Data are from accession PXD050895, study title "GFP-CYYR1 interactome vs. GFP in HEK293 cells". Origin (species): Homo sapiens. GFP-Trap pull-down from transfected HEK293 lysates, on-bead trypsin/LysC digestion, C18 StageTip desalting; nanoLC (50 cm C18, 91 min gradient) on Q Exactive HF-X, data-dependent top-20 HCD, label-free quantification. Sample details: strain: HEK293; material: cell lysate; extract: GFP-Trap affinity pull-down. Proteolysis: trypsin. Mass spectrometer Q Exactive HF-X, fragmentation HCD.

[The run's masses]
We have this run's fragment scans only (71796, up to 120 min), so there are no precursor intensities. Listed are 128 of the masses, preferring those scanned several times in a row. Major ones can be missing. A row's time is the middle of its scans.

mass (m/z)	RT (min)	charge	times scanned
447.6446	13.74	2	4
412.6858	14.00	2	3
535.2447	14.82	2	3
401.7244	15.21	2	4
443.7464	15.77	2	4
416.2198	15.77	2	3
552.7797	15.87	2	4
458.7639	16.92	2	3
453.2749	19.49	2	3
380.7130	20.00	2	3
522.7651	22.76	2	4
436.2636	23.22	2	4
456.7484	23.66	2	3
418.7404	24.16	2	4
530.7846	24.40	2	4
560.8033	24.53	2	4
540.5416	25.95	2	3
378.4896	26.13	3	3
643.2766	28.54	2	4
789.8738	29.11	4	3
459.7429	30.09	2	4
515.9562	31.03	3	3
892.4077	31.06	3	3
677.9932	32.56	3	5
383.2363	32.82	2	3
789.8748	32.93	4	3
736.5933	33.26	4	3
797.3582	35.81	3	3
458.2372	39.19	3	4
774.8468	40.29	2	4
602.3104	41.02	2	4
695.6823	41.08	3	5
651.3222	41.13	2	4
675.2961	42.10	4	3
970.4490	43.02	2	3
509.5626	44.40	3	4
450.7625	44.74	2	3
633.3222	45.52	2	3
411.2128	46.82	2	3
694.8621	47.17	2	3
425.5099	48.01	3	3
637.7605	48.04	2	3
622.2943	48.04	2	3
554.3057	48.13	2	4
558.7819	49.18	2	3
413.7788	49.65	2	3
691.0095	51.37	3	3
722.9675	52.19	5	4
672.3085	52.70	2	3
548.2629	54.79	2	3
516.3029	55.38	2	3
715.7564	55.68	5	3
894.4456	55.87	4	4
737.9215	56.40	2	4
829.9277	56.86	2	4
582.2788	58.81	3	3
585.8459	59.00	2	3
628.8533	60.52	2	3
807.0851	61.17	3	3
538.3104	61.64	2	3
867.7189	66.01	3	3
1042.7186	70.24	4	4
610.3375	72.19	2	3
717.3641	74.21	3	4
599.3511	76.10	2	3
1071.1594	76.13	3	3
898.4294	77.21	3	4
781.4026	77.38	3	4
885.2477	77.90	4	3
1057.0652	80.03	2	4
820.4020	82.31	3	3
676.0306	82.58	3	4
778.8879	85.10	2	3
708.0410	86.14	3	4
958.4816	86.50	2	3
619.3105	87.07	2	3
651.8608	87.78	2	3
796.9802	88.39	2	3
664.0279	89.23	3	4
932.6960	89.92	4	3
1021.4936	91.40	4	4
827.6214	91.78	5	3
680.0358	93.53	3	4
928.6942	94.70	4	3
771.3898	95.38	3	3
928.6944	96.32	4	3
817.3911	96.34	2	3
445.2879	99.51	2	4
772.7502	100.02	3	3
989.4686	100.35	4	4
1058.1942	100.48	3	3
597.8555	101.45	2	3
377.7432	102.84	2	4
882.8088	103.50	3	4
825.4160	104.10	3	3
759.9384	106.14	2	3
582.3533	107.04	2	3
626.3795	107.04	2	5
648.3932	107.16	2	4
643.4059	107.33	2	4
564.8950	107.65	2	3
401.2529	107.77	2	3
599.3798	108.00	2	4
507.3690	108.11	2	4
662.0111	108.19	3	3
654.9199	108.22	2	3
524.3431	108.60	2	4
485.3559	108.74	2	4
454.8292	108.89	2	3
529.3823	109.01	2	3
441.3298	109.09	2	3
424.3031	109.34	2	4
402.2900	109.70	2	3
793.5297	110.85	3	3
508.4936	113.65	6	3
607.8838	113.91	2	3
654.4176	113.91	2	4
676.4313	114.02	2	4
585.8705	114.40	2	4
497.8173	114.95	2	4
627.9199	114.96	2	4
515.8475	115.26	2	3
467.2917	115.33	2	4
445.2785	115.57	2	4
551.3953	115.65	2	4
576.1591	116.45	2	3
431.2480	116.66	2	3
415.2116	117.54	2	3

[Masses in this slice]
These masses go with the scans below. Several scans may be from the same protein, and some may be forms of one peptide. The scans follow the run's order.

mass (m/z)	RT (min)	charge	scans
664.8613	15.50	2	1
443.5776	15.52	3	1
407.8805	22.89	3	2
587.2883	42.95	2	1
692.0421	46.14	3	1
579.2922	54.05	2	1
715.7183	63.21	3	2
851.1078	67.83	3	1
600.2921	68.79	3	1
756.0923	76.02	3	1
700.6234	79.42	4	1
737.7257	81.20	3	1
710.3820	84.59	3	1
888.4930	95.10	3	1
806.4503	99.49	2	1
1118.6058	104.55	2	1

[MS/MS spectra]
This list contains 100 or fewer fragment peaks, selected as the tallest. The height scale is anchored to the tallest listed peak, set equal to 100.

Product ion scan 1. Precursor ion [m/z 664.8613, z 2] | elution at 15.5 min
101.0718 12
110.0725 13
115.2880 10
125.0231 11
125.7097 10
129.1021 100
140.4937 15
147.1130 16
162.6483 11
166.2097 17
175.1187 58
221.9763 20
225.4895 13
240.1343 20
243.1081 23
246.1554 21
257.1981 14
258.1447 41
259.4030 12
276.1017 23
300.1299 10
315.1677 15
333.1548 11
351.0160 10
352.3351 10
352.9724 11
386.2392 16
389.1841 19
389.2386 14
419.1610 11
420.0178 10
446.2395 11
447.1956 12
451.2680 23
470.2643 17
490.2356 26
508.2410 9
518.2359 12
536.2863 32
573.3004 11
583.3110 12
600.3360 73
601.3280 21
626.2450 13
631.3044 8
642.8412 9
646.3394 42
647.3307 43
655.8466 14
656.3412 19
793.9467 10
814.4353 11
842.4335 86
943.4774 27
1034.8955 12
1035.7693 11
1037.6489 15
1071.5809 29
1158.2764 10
Call: KEKTPATTPEAR
ID confidence: 99%
Ion assignments: y(8) (842.4335), y(1) (175.1187), b(2) (258.1447), y(10)++ (536.2863), y(10) (1071.5809), y(9) (943.4774), y(2) (246.1554), b(2)-H2O (240.1343), precursor-NH3++ (656.3412), b(4)-NH3 (470.2643), b(3) (386.2392), precursor-H2O++ (655.8466), y(5) (573.3004)

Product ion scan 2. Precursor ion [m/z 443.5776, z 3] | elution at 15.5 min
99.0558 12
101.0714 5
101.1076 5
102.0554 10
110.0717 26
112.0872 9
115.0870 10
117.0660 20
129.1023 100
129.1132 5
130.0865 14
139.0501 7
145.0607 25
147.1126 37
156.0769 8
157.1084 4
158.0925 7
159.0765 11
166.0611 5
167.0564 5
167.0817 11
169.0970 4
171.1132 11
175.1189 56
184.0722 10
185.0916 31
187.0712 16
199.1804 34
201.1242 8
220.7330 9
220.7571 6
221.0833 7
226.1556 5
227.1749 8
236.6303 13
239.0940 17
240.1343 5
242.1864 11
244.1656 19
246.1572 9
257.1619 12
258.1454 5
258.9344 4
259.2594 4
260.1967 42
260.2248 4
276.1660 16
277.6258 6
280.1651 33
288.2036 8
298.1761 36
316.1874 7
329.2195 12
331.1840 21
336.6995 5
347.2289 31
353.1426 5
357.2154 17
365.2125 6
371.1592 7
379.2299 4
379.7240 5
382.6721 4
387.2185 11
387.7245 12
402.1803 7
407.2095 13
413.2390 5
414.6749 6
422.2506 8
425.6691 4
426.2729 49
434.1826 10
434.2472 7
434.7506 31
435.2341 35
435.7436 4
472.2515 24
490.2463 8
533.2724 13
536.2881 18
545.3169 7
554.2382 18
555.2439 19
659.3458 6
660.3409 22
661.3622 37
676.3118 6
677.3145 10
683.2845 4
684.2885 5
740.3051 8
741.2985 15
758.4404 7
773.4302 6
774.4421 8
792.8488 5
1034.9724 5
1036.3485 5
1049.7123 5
The same neutral mass as scan 1, in a different charge state and at about the same time. Recurring here: that scan's b(2), y(1), y(2) and y(10)++.
Call: KEKTPATTPEAR
ID confidence: 90%
Ion assignments: y(1) (175.1189), y(4) (472.2515), y(10)++ (536.2881), y(4)++ (236.6303), immonium E (102.0554), y(2) (246.1572), immonium R-NH3 (112.0872), y(1)-NH3 (158.0925), b(2)-H2O (240.1343), immonium R (129.1132), b(2) (258.1454), a(1) (101.1076), y(1)-H2O (157.1084)

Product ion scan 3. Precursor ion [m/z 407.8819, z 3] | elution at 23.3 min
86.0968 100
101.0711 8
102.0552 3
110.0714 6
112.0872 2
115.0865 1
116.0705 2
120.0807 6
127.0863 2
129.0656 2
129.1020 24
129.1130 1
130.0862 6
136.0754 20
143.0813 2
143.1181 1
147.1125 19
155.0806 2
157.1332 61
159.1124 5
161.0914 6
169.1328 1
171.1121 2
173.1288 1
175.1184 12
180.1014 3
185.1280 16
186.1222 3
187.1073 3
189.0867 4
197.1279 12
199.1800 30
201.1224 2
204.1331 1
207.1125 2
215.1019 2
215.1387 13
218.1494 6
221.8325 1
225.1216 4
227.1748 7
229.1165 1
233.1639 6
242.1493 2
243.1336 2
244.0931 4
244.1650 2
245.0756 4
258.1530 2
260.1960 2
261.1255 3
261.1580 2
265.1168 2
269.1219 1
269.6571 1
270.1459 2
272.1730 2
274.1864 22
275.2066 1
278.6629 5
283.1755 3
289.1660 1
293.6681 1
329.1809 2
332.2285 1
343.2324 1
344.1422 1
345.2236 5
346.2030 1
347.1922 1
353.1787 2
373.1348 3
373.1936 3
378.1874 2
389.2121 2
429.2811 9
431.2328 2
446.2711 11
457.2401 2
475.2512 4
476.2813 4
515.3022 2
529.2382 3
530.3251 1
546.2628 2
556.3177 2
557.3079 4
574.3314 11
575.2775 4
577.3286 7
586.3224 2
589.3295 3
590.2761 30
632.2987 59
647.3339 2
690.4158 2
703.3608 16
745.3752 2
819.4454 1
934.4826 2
Call: TSVDEITSGKGK
ID confidence: 99%
Ion assignments: immonium L/I (86.0968), y(1)-H2O (129.1020), y(1) (147.1125), y(6) (577.3286), y(1)-NH3 (130.0862), a(2) (161.0914), y(5) (476.2813), b(2) (189.0867), y(2)-H2O (186.1222), immonium E (102.0552), y(2)-NH3 (187.1073), y(9) (934.4826), b(3)-H2O (270.1459), y(7) (690.4158), y(2) (204.1331), int. VDE (344.1422), y(6)++ (289.1660), y(3) (332.2285)

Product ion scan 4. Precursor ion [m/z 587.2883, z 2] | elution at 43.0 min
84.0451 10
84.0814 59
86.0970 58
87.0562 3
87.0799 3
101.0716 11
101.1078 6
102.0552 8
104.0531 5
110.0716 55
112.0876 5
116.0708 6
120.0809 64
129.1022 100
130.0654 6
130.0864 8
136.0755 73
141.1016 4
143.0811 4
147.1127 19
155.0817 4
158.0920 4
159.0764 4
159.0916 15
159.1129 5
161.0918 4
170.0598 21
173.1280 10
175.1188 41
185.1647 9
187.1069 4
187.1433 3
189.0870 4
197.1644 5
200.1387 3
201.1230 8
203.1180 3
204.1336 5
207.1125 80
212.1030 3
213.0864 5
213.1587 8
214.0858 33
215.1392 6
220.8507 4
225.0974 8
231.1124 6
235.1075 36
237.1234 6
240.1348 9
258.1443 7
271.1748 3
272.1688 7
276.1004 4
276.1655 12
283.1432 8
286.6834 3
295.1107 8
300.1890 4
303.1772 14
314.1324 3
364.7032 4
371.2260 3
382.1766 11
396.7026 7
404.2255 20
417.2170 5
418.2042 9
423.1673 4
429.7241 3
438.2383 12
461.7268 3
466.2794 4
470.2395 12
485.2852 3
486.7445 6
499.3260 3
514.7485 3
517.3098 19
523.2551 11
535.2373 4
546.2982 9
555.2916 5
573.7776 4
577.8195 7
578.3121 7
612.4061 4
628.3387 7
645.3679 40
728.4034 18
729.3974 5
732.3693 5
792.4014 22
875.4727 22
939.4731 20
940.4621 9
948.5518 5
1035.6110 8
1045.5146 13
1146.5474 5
Call: AYFM[Oxidation]QLQTR
ID confidence: 99%
Ion assignments: a(2) (207.1125), immonium Y (136.0755), immonium F (120.0809), immonium L/I (86.0970), y(1) (175.1188), y(5) (645.3679), b(2) (235.1075), y(7)-CH4SO (875.4727), y(6) (792.4014), y(7) (939.4731), y(3) (404.2255), y(4) (517.3098), y(6)-CH4SO (728.4034), y(7)++ (470.2395), y(2) (276.1655), y(7)-CH4SO++ (438.2383), b(3) (382.1766), immonium Q (101.0716), immonium Q-NH3 (84.0451), int. FM[Oxidation] (295.1107), y(6)++ (396.7026), y(5)-NH3 (628.3387), precursor-CH4SO++ (555.2916), immonium R-NH3 (112.0876), immonium M (104.0531), int. FM[Oxidation]Q (423.1673), int. M[Oxidation]Q (276.1004), y(1)-NH3 (158.0920), y(6)-CH4SO++ (364.7032), y(7)-NH3++ (461.7268)
Further peaks fit a co-eluting peptide: KLGTVITPDTWKDGAR/3 at m/z 586.66, with y(3) (303.1772), y(4) (418.2042), b(5) (499.3260), y(5) (546.2982), b(6) (612.4061), y(10) (1146.5474)

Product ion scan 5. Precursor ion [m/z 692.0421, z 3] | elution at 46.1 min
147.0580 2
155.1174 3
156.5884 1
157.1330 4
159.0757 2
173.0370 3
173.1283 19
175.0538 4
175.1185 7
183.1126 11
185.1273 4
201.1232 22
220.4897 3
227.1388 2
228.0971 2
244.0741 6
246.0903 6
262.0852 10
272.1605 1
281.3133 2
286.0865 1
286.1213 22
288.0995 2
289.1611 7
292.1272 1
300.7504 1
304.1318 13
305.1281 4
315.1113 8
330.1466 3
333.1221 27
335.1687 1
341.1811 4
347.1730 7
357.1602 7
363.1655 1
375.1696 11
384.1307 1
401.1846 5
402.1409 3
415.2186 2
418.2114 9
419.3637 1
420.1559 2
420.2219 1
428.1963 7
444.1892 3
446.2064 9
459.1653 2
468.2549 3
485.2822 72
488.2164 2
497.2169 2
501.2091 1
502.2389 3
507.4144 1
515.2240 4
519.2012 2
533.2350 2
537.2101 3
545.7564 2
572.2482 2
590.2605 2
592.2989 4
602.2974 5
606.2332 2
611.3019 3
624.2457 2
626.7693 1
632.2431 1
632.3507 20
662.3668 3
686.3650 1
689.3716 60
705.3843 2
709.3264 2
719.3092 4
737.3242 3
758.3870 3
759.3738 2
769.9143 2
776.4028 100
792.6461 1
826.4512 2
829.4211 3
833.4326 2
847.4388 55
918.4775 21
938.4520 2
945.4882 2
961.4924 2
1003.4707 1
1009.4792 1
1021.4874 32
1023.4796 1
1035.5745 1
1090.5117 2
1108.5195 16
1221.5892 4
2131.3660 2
Call: ALSEEKDVLKQQLSAATSR
ID confidence: 50%
Other possibilities: another sequence or form [50%]
Ion assignments: b(14)-H2O++ (776.4028), b(16)-H2O++ (847.4388), y(1) (175.1185), b(8)-NH3++ (428.1963), a(2) (157.1330), y(6) (592.2989), b(2) (185.1273), y(17)++ (945.4882), y(8) (833.4326), y(7) (705.3843), y(9) (961.4924), b(3) (272.1605), precursor-NH3+++ (686.3650)

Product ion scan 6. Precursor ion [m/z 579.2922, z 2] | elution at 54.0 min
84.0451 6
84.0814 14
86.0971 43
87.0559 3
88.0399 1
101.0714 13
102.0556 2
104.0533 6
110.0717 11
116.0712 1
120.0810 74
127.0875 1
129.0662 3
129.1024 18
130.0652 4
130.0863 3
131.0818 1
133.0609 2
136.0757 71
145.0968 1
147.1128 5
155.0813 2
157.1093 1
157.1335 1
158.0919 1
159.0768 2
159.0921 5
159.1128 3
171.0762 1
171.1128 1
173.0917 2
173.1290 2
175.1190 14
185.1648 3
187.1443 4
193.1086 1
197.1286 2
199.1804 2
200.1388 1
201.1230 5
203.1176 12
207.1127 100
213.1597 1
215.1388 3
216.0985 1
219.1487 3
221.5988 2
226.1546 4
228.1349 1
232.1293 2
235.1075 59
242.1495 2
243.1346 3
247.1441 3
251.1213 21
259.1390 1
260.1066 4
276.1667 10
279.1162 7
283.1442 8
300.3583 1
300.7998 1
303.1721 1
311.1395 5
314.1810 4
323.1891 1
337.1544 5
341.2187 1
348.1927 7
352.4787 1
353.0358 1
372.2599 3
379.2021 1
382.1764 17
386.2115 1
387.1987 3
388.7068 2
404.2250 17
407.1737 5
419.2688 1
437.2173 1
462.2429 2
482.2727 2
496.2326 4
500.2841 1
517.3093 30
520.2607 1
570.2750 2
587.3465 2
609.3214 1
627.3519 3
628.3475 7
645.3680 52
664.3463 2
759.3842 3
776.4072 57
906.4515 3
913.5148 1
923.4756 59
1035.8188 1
Against scan 4, this peptide measures about 15.99 Da lighter. Shared peaks include scan 4's b(2), b(3), y(1), y(2), y(3), y(4) and y(5). Shifted by that mass, divided by the ion's charge: scan 4's y(6) to 776.4072, y(6)++ to 388.7068, y(7) to 923.4756, y(7)++ to 462.2429.
Call: AYFMQLQTR
ID confidence: 99%
Ion assignments: a(2) (207.1127), immonium F (120.0810), immonium Y (136.0757), b(2) (235.1075), y(7) (923.4756), y(6) (776.4072), y(5) (645.3680), immonium L/I (86.0971), y(4) (517.3093), int. FM-CO (251.1213), b(3) (382.1764), y(3) (404.2250), y(1) (175.1190), immonium Q (101.0714), y(2) (276.1667), int. YF-CO (283.1442), int. FM (279.1162), y(5)-NH3 (628.3475), immonium M (104.0533), immonium Q-NH3 (84.0451), int. YF (311.1395), int. FMQ (407.1737), y(5)-H2O++ (314.1810), int. MQ (260.1066), y(6)-NH3 (759.3842), y(7)-NH3 (906.4515), y(5)-H2O (627.3519), y(3)-NH3 (387.1987), y(6)++ (388.7068), int. QL (242.1495), y(7)++ (462.2429), y(1)-NH3 (158.0919), y(3)-H2O (386.2115), y(2)-NH3 (259.1390), y(4)-NH3 (500.2841), y(5)++ (323.1891), y(1)-H2O (157.1093), int. FMQL (520.2607)

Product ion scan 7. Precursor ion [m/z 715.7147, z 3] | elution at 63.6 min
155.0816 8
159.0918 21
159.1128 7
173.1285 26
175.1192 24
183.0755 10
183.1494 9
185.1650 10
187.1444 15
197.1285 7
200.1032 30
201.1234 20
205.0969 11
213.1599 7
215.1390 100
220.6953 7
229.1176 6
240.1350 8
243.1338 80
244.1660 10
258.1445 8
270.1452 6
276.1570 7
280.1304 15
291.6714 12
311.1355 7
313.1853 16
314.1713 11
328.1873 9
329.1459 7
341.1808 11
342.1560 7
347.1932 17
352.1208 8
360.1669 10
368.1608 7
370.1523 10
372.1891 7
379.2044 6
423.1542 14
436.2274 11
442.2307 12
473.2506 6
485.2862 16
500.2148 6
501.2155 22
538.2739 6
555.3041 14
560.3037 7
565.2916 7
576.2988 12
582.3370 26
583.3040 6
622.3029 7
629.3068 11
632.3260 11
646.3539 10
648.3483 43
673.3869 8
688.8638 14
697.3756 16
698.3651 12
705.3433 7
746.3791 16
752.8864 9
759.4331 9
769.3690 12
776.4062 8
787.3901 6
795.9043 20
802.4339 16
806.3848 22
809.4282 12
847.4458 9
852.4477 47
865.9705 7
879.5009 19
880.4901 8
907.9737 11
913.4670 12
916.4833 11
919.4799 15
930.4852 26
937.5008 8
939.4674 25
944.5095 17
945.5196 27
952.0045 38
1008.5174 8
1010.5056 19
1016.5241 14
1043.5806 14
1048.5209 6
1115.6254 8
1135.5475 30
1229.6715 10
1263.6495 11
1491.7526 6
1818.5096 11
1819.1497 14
Call: LEAQLVDLKSELTETQAEK
ID confidence: 99%
Ion assignments: a(2) (215.1390), b(2) (243.1338), y(15)++ (852.4477), y(17)++ (952.0045), y(10) (1135.5475), y(7) (806.3848), y(14)++ (795.9043), y(3) (347.1932), int. AQL (313.1853), y(13)++ (746.3791), y(8) (919.4799), b(5) (555.3041), y(18)++ (1016.5241), y(12)++ (688.8638), b(4) (442.2307), y(5) (576.2988), y(16)++ (916.4833), y(11) (1263.6495), y(16)-NH3++ (907.9737), b(3) (314.1713), y(11)++ (632.3260), int. LVD (328.1873), b(14)-H2O++ (776.4062), y(2)-H2O (258.1445), int. EAQ (329.1459), int. EAQ-H2O (311.1355), y(6) (705.3433), y(2) (276.1570), y(9) (1048.5209), y(13) (1491.7526), y(14)-NH3++ (787.3901)
Further peaks fit a co-eluting peptide: SINGLGQILETQR/2 at m/z 714.89, with y(1) (175.1192), b(2) (201.1234), b(4) (372.1891), y(5) (646.3539), y(6) (759.4331), y(8) (944.5095)

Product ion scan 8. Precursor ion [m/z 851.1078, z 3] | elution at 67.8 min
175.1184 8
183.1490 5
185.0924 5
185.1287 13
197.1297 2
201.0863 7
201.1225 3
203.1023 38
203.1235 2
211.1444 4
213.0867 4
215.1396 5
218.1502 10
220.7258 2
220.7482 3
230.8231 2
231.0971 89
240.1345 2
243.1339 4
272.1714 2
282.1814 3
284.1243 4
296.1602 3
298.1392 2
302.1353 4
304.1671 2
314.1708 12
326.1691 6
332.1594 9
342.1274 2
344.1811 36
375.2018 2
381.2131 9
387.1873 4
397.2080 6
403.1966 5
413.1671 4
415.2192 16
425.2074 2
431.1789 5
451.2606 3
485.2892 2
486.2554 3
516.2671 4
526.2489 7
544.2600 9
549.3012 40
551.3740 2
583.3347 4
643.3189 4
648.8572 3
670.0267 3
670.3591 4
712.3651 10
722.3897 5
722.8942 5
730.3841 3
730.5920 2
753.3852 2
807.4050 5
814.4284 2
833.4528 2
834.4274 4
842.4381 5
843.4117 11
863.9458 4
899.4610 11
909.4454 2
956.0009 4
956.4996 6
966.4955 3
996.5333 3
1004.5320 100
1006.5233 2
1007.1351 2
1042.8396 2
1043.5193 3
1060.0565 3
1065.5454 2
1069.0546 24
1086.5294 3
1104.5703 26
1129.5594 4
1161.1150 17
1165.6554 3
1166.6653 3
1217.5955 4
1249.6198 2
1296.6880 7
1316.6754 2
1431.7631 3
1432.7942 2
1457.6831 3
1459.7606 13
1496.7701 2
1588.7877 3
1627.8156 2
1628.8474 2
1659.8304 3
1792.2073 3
Call: TELAEPIAIRPTSETVMYPAYAK
ID confidence: 99%
Ion assignments: y(18)++ (1004.5320), b(2) (231.0971), y(5) (549.3012), a(2) (203.1023), b(3) (344.1811), y(20)++ (1104.5703), y(19)++ (1069.0546), y(21)++ (1161.1150), b(4) (415.2192), int. LA (185.1287), int. ELA (314.1708), y(16)++ (899.4610), y(7) (843.4117), y(6) (712.3651), y(2) (218.1502), y(3) (381.2131), int. YPA (332.1594), b(5) (544.2600), int. AE (201.0863), b(5)-H2O (526.2489), b(4)-H2O (397.2080), b(3)-H2O (326.1691), y(17)++ 13C (956.4996), y(14)++ (807.4050), int. PAYA (403.1966), int. PI-CO (183.1490), int. EL-CO (215.1396), y(15)++ (863.9458), int. EL (243.1339), b(2)-H2O (213.0867), y(17)++ (956.0009), int. PI (211.1444), a(5) (516.2671), int. ELA-H2O (296.1602), y(19)-H2O++ (1060.0565), y(2)-NH3 (201.1225), y(13) (1457.6831), y(9) (1043.5193), int. PIA (282.1814), int. AEP (298.1392)

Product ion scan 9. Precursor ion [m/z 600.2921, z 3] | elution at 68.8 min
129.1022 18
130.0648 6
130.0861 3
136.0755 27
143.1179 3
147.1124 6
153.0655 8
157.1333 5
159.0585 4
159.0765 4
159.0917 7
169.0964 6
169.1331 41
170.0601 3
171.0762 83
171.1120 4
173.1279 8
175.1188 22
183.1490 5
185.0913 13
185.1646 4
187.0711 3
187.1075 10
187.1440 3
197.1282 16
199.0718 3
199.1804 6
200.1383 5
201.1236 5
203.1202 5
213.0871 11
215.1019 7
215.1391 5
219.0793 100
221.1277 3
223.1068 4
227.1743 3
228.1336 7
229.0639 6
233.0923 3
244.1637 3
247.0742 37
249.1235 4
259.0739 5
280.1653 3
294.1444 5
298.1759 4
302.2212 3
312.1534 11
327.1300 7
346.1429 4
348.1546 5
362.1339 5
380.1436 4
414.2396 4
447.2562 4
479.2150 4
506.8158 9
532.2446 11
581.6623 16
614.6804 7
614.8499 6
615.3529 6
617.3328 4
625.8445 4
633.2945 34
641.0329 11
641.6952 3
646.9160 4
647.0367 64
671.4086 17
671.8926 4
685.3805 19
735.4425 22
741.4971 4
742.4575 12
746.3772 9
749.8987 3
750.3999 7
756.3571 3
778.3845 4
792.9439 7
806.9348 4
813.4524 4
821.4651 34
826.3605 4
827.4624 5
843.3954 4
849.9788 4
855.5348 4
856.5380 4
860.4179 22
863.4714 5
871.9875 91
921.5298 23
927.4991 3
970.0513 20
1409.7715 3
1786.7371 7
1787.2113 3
Call: YSEVFEAINITNNER
ID confidence: 90%
Ion assignments: y(5) (633.2945), immonium Y (136.0755), y(7) (860.4179), y(1) (175.1188), y(4) (532.2446), y(6) (746.3772), b(3)-H2O (362.1339), b(3) (380.1436), y(7)-NH3 (843.3954), a(2) (223.1068), b(4) (479.2150), b(7) (826.3605), b(2)-H2O (233.0923)

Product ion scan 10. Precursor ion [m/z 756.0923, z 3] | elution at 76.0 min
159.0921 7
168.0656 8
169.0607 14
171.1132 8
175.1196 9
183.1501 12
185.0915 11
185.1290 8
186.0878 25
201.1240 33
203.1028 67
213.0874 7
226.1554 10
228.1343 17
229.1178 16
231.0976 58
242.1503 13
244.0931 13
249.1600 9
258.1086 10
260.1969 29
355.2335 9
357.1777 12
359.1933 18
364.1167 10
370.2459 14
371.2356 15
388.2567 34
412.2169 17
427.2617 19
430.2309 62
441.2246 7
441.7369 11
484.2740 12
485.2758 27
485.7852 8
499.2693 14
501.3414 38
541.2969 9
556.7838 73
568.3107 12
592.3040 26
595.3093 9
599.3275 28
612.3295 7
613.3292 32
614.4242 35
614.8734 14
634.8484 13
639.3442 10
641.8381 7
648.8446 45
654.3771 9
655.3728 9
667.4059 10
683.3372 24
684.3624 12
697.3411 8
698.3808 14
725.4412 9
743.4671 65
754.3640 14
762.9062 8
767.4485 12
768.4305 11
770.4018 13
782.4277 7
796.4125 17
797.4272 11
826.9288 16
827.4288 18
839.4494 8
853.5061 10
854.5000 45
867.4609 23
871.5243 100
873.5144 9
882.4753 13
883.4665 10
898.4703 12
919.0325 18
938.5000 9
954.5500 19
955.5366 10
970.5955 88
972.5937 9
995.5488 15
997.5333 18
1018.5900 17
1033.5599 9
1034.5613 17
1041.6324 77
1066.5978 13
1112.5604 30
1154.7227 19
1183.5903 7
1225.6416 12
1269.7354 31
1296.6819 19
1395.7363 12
Call: TEKAPKDQVDIAVQELLQLK
ID confidence: 99%
Ion assignments: y(7) (871.5243), y(8) (970.5955), y(9) (1041.6324), b(10)++ (556.7838), a(2) (203.1028), y(6) (743.4671), b(4) (430.2309), b(2) (231.0976), y(7)-NH3 (854.5000), b(12)++ (648.8446), y(4) (501.3414), y(5) (614.4242), y(3) (388.2567), int. DI-CO (201.1240), b(11)++ (613.3292), y(11) (1269.7354), b(10) (1112.5604), y(2) (260.1969), int. PKDQVD (683.3372), y(17)++ (954.5500), y(10) (1154.7227), b(12) (1296.6819), y(7)-H2O++ (427.2617), b(9) (997.5333), y(16)++ (919.0325), b(15)++ 13C (827.4288), b(3) (359.1933), int. QV (228.1343), y(18)++ (1018.5900), b(4)-H2O (412.2169), int. DI (229.1178), b(15)++ (826.9288), b(9)++ (499.2693), y(3)-H2O (370.2459), b(13)++ (698.3808), int. DQ (244.0931), b(7) (770.4018), int. LQ (242.1503), int. VQE (357.1777), int. PKDQV (568.3107), b(8) (898.4703), b(11) (1225.6416), int. QELL (484.2740), b(13) (1395.7363), y(7)-H2O (853.5061), b(16)++ (883.4665), int. QE (258.1086), int. PK (226.1554), int. LLQ (355.2335), b(6) (655.3728), int. IA (185.1290), int. AV (171.1132), b(2)-H2O (213.0874), b(8)-NH3++ (441.2246)

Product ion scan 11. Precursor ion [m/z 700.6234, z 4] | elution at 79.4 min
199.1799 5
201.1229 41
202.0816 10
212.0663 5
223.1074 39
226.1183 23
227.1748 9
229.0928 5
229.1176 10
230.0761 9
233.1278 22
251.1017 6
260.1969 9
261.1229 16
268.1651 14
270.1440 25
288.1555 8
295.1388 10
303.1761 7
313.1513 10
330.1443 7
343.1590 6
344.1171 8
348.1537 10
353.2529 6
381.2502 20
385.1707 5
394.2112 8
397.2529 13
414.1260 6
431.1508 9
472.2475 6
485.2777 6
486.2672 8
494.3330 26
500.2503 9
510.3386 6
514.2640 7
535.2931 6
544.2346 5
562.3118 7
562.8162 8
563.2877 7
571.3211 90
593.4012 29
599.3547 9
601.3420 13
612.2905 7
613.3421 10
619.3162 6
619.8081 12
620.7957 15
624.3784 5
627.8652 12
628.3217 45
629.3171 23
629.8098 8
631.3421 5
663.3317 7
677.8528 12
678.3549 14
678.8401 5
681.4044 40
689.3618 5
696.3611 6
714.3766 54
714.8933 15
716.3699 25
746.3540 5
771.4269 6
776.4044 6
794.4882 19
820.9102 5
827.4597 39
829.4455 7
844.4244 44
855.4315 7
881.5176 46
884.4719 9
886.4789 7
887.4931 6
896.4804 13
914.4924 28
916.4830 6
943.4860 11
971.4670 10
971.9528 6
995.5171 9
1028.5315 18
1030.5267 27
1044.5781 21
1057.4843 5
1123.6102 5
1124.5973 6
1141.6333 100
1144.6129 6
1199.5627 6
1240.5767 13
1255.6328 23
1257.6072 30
Call: no confident match
A peptide near this m/z would explain some peaks: SYPGLLIVPQSVQDNALQR/3 at m/z 700.05, with b(2) (251.1017), y(2) (303.1761), b(3) (348.1537), y(5) (601.3420), b(6) (631.3421), y(6) (716.3699), y(7) (844.4244), y(9) (1030.5267), y(11) (1255.6328)

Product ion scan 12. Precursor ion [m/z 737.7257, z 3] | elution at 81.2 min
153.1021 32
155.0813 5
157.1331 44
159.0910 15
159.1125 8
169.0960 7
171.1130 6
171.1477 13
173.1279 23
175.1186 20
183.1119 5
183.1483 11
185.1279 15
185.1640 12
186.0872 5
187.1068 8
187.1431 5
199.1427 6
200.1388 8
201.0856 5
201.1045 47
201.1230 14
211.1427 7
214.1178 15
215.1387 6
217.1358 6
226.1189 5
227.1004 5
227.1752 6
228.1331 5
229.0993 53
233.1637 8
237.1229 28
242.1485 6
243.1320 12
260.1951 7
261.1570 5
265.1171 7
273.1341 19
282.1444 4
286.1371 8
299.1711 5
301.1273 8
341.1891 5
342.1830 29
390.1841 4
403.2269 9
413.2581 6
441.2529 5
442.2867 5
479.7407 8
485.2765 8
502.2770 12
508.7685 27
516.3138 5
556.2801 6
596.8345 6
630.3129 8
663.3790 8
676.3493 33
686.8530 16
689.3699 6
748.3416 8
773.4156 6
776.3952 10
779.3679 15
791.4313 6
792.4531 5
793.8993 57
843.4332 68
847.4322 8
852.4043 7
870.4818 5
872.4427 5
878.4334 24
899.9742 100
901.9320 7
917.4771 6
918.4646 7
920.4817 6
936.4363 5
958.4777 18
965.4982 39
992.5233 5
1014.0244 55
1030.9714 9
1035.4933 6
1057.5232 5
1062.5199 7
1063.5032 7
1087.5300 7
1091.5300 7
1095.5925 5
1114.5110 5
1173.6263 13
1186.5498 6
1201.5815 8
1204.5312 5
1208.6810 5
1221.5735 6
Call: AIPMLVDVLQDTRQEPMVR
ID confidence: 99%
Ion assignments: y(15)++ (899.9742), y(14)++ (843.4332), y(13)++ (793.8993), y(17)++ (1014.0244), a(2) (157.1331), y(16)++ (965.4982), y(17)+++ (676.3493), int. IPM (342.1830), y(8)++ (508.7685), y(1) (175.1186), y(11)++ (686.8530), b(2) (185.1279), y(4) (502.2770), y(4)-NH3++ (243.1320), y(10)++ (630.3129), int. PMLVD (556.2801), int. PMLV (441.2529)

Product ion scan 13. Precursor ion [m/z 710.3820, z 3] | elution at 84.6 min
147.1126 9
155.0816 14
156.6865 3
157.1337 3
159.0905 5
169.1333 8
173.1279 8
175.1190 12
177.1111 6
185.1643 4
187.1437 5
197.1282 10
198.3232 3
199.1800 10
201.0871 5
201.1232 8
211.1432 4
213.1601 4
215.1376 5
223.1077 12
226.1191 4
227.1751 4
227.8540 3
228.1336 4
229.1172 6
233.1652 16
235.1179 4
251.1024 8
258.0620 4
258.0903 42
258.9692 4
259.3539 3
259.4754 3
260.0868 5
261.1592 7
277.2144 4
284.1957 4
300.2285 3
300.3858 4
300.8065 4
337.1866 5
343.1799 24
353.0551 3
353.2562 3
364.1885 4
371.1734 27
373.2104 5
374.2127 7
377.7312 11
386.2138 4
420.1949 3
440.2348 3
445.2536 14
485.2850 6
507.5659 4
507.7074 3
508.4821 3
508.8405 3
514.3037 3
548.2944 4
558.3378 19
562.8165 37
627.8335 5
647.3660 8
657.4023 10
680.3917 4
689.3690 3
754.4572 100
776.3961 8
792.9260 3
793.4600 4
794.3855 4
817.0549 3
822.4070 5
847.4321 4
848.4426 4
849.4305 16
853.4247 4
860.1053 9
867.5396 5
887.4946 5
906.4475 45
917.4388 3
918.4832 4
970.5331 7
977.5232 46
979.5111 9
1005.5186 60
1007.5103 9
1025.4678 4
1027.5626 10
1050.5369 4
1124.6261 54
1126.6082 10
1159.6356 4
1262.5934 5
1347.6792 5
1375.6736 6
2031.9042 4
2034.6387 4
Call: MRLFVSDGVPGCLPVLAAAGR
ID confidence: 99%
Ion assignments: y(8) (754.4572), b(9) (1005.5186), y(12) (1124.6261), a(9) (977.5232), b(8) (906.4475), int. PGC (258.0903), y(12)++ (562.8165), int. PGCL (371.1734), y(6) (558.3378), int. LF-CO (233.1652), b(7) (849.4305), y(5) (445.2536), int. PG (155.0816), y(1) (175.1190), y(8)++ (377.7312), int. VP (197.1282), y(7) (657.4023), y(11) (1027.5626), b(3)++ (201.1232), int. VP-CO (169.1333), b(5) (647.3660), y(4) (374.2127), int. LF (261.1592), y(10) (970.5331), b(13) (1375.6736), y(9) (867.5396), int. SDG (260.0868), b(12) (1262.5934), int. VLA (284.1957), int. VL (213.1601), int. VL-CO (185.1643), int. LP (211.1432), b(4) (548.2944), y(15)-H2O++ (689.3690)

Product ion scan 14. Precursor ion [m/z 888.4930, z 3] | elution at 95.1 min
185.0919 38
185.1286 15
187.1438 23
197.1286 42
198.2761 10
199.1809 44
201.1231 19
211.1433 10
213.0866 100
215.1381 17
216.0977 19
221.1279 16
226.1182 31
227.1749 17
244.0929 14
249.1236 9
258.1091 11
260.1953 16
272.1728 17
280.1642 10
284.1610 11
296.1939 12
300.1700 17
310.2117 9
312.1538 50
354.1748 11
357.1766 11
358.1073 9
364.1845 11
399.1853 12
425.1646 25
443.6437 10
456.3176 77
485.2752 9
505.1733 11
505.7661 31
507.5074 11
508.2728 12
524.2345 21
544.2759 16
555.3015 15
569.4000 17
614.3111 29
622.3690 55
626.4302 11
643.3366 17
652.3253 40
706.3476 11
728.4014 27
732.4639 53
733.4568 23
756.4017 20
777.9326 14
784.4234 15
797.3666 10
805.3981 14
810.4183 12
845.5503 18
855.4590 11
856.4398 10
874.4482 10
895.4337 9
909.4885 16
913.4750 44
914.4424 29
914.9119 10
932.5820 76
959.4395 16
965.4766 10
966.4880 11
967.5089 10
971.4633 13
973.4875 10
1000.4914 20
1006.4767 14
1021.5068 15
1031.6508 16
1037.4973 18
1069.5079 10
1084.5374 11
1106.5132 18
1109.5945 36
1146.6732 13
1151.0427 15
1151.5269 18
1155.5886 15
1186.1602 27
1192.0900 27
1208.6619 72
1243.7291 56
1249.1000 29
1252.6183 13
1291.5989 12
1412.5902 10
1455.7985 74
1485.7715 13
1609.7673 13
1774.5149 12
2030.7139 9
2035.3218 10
Call: LWKDLQEPVVPDPDVSIYLPVLK
ID confidence: 99%
Ion assignments: y(4) (456.3176), y(8) (932.5820), y(13) (1455.7985), b(10) (1208.6619), y(11) (1243.7291), y(11)++ (622.3690), y(6) (732.4639), int. VPD (312.1538), b(7) (913.4750), b(9) (1109.5945), b(8)++ (505.7661), y(13)++ (728.4014), int. PDPD (425.1646), int. PDPDV (524.2345), y(7) (845.5503), a(2) (272.1728), b(2) (300.1700), y(5) (569.4000), y(2) (260.1953), y(9) (1031.6508), b(6) (784.4234), b(9)++ (555.3015), y(14)++ (777.9326), y(10) (1146.6732), int. PVV (296.1939), int. PVVPD (508.2728), int. PDVS (399.1853), int. DLQ (357.1766), int. SIY (364.1845), int. LPV (310.2117)

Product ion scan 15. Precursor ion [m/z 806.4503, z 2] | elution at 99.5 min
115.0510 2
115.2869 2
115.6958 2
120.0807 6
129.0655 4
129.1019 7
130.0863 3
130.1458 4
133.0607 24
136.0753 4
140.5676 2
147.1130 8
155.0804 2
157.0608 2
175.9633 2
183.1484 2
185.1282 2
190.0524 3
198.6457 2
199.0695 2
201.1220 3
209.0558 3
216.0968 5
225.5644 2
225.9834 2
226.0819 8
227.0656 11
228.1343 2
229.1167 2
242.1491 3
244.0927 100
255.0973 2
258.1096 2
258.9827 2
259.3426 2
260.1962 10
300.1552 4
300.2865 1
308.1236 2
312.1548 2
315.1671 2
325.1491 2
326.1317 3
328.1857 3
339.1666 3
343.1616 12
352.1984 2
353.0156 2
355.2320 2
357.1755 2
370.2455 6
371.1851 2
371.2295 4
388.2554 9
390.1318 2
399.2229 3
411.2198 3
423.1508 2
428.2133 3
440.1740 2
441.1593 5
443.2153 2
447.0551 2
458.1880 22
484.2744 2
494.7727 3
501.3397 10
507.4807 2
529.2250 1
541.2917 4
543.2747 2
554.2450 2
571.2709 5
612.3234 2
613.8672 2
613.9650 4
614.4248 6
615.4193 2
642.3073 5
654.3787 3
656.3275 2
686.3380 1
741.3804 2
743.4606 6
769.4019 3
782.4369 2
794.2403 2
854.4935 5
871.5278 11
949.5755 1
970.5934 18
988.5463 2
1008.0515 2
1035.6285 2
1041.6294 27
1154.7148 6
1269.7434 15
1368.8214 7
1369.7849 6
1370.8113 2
Compared with scan 10, this peptide measures about 654.37 Da lighter. Recurring here: scan 10's y(4), y(5), y(6), y(7), y(8), y(9), y(10) and y(11). Moved by the same mass: scan 10's b(9) to 343.1616 (b(3) here), b(10) to 458.1880 (b(4) here), b(11) to 571.2709 (b(5) here), b(12) to 642.3073 (b(6) here), b(13) to 741.3804 (b(7) here).
Call: DQVDIAVQELLQLK
ID confidence: 99%
Ion assignments: b(2) (244.0927), y(9) (1041.6294), b(4) (458.1880), y(8) (970.5934), y(11) (1269.7434), b(3) (343.1616), y(7) (871.5278), b(2)-NH3 (227.0656), y(4) (501.3397), y(2) (260.1962), y(3) (388.2554), y(1) (147.1130), b(2)-H2O (226.0819), y(12) (1368.8214), y(1)-H2O (129.1019), y(5) (614.4248), y(10) (1154.7148), y(3)-H2O (370.2455), y(6) (743.4606), b(6) (642.3073), b(5) (571.2709), y(7)-NH3 (854.4935), a(2) (216.0968), b(4)-NH3 (441.1593), y(3)-NH3 (371.2295), int. DIA (300.1552), int. AVQE (428.2133), int. DI-CO (201.1220), y(1)-NH3 (130.0863), int. LQ (242.1491), int. VDIA (399.2229), b(3)-NH3 (326.1317), int. VDI (328.1857), int. VQE-H2O (339.1666), a(5) (543.2747), b(7) (741.3804), b(4)-H2O (440.1740), int. VQE (357.1755), int. DI (229.1167), int. LLQ (355.2320), int. QELL (484.2744), b(3)-H2O (325.1491), b(5)-NH3 (554.2450), int. QV (228.1343), a(3) (315.1671), int. IA (185.1282), int. QE (258.1096)

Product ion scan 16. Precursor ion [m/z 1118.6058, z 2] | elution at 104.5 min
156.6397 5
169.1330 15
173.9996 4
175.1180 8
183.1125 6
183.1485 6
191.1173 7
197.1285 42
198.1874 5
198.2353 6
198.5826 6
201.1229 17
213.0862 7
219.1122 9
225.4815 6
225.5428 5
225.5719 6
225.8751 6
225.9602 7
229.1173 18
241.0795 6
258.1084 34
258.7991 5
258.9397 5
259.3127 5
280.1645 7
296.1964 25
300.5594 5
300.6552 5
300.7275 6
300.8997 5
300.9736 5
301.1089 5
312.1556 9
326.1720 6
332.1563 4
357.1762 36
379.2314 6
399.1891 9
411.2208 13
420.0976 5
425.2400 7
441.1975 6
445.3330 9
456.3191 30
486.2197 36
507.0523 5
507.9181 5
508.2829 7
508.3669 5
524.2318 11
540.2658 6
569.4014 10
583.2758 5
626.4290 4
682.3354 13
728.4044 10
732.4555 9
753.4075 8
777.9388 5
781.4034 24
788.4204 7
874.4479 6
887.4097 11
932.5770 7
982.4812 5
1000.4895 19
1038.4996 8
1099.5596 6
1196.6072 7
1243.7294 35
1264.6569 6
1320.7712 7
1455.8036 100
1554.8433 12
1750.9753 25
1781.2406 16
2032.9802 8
Relative to scan 14, the neutral mass is about 427.26 Da lighter. Recurring here: scan 14's y(4), y(5), y(6), y(8), y(11), y(13), y(13)++ and y(14)++. Shifted by that mass: scan 14's b(7) to 486.2197 (b(4) here), b(9) to 682.3354 (b(6) here), b(10) to 781.4034 (b(7) here).
Call: DLQEPVVPDPDVSIYLPVLK
ID confidence: 99%
Ion assignments: y(13) (1455.8036), int. PV (197.1285), b(4) (486.2197), b(3) (357.1762), y(11) (1243.7294), int. QE (258.1084), y(4) (456.3191), int. PVV (296.1964), y(16) (1750.9753), b(7) (781.4034), b(2) (229.1173), a(2) (201.1229), int. PV-CO (169.1330), b(6) (682.3354), int. VVPD (411.2208), int. PDPDV (524.2318), y(13)++ (728.4044), y(5) (569.4014), int. VPD (312.1556), y(6) (732.4555), a(7) (753.4075), y(8) (932.5770), int. PD (213.0862), int. EPVV (425.2400), int. EPV (326.1720), b(5) (583.2758), y(14)++ (777.9388)

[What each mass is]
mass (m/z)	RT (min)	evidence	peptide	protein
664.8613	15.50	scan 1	KEKTPATTPEAR	THOC2
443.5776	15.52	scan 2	KEKTPATTPEAR	THOC2
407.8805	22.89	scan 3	TSVDEITSGKGK	CEP55
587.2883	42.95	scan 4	AYFM[Oxidation]QLQTR	POLR3K
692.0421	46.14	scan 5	ALSEEKDVLKQQLSAATSR (uncertain)	CEP55, if the peptide is right
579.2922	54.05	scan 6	AYFMQLQTR	POLR3K
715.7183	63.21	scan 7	LEAQLVDLKSELTETQAEK	GOPC
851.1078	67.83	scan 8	TELAEPIAIRPTSETVMYPAYAK	EPRS1
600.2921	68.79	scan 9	YSEVFEAINITNNER	CSNK2A2
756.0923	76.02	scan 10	TEKAPKDQVDIAVQELLQLK	EPRS1
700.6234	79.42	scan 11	unknown	-
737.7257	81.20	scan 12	AIPMLVDVLQDTRQEPMVR	DOHH
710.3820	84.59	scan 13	MRLFVSDGVPGCLPVLAAAGR	MARS1
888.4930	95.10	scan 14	LWKDLQEPVVPDPDVSIYLPVLK	HUS1
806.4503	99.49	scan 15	DQVDIAVQELLQLK	EPRS1
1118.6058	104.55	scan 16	DLQEPVVPDPDVSIYLPVLK	HUS1

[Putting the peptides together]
- Scans 8, 10 and 15: 3 peptides of Bifunctional glutamate/proline--tRNA ligase (EPRS1, P07814). These scans cover residues 920-939 and 1110-1132 of its 1512 residues.
- Scans 14 and 16: 2 peptides of Checkpoint protein HUS1 (HUS1, O60921). These scans cover residues 142-164 of its 280 residues.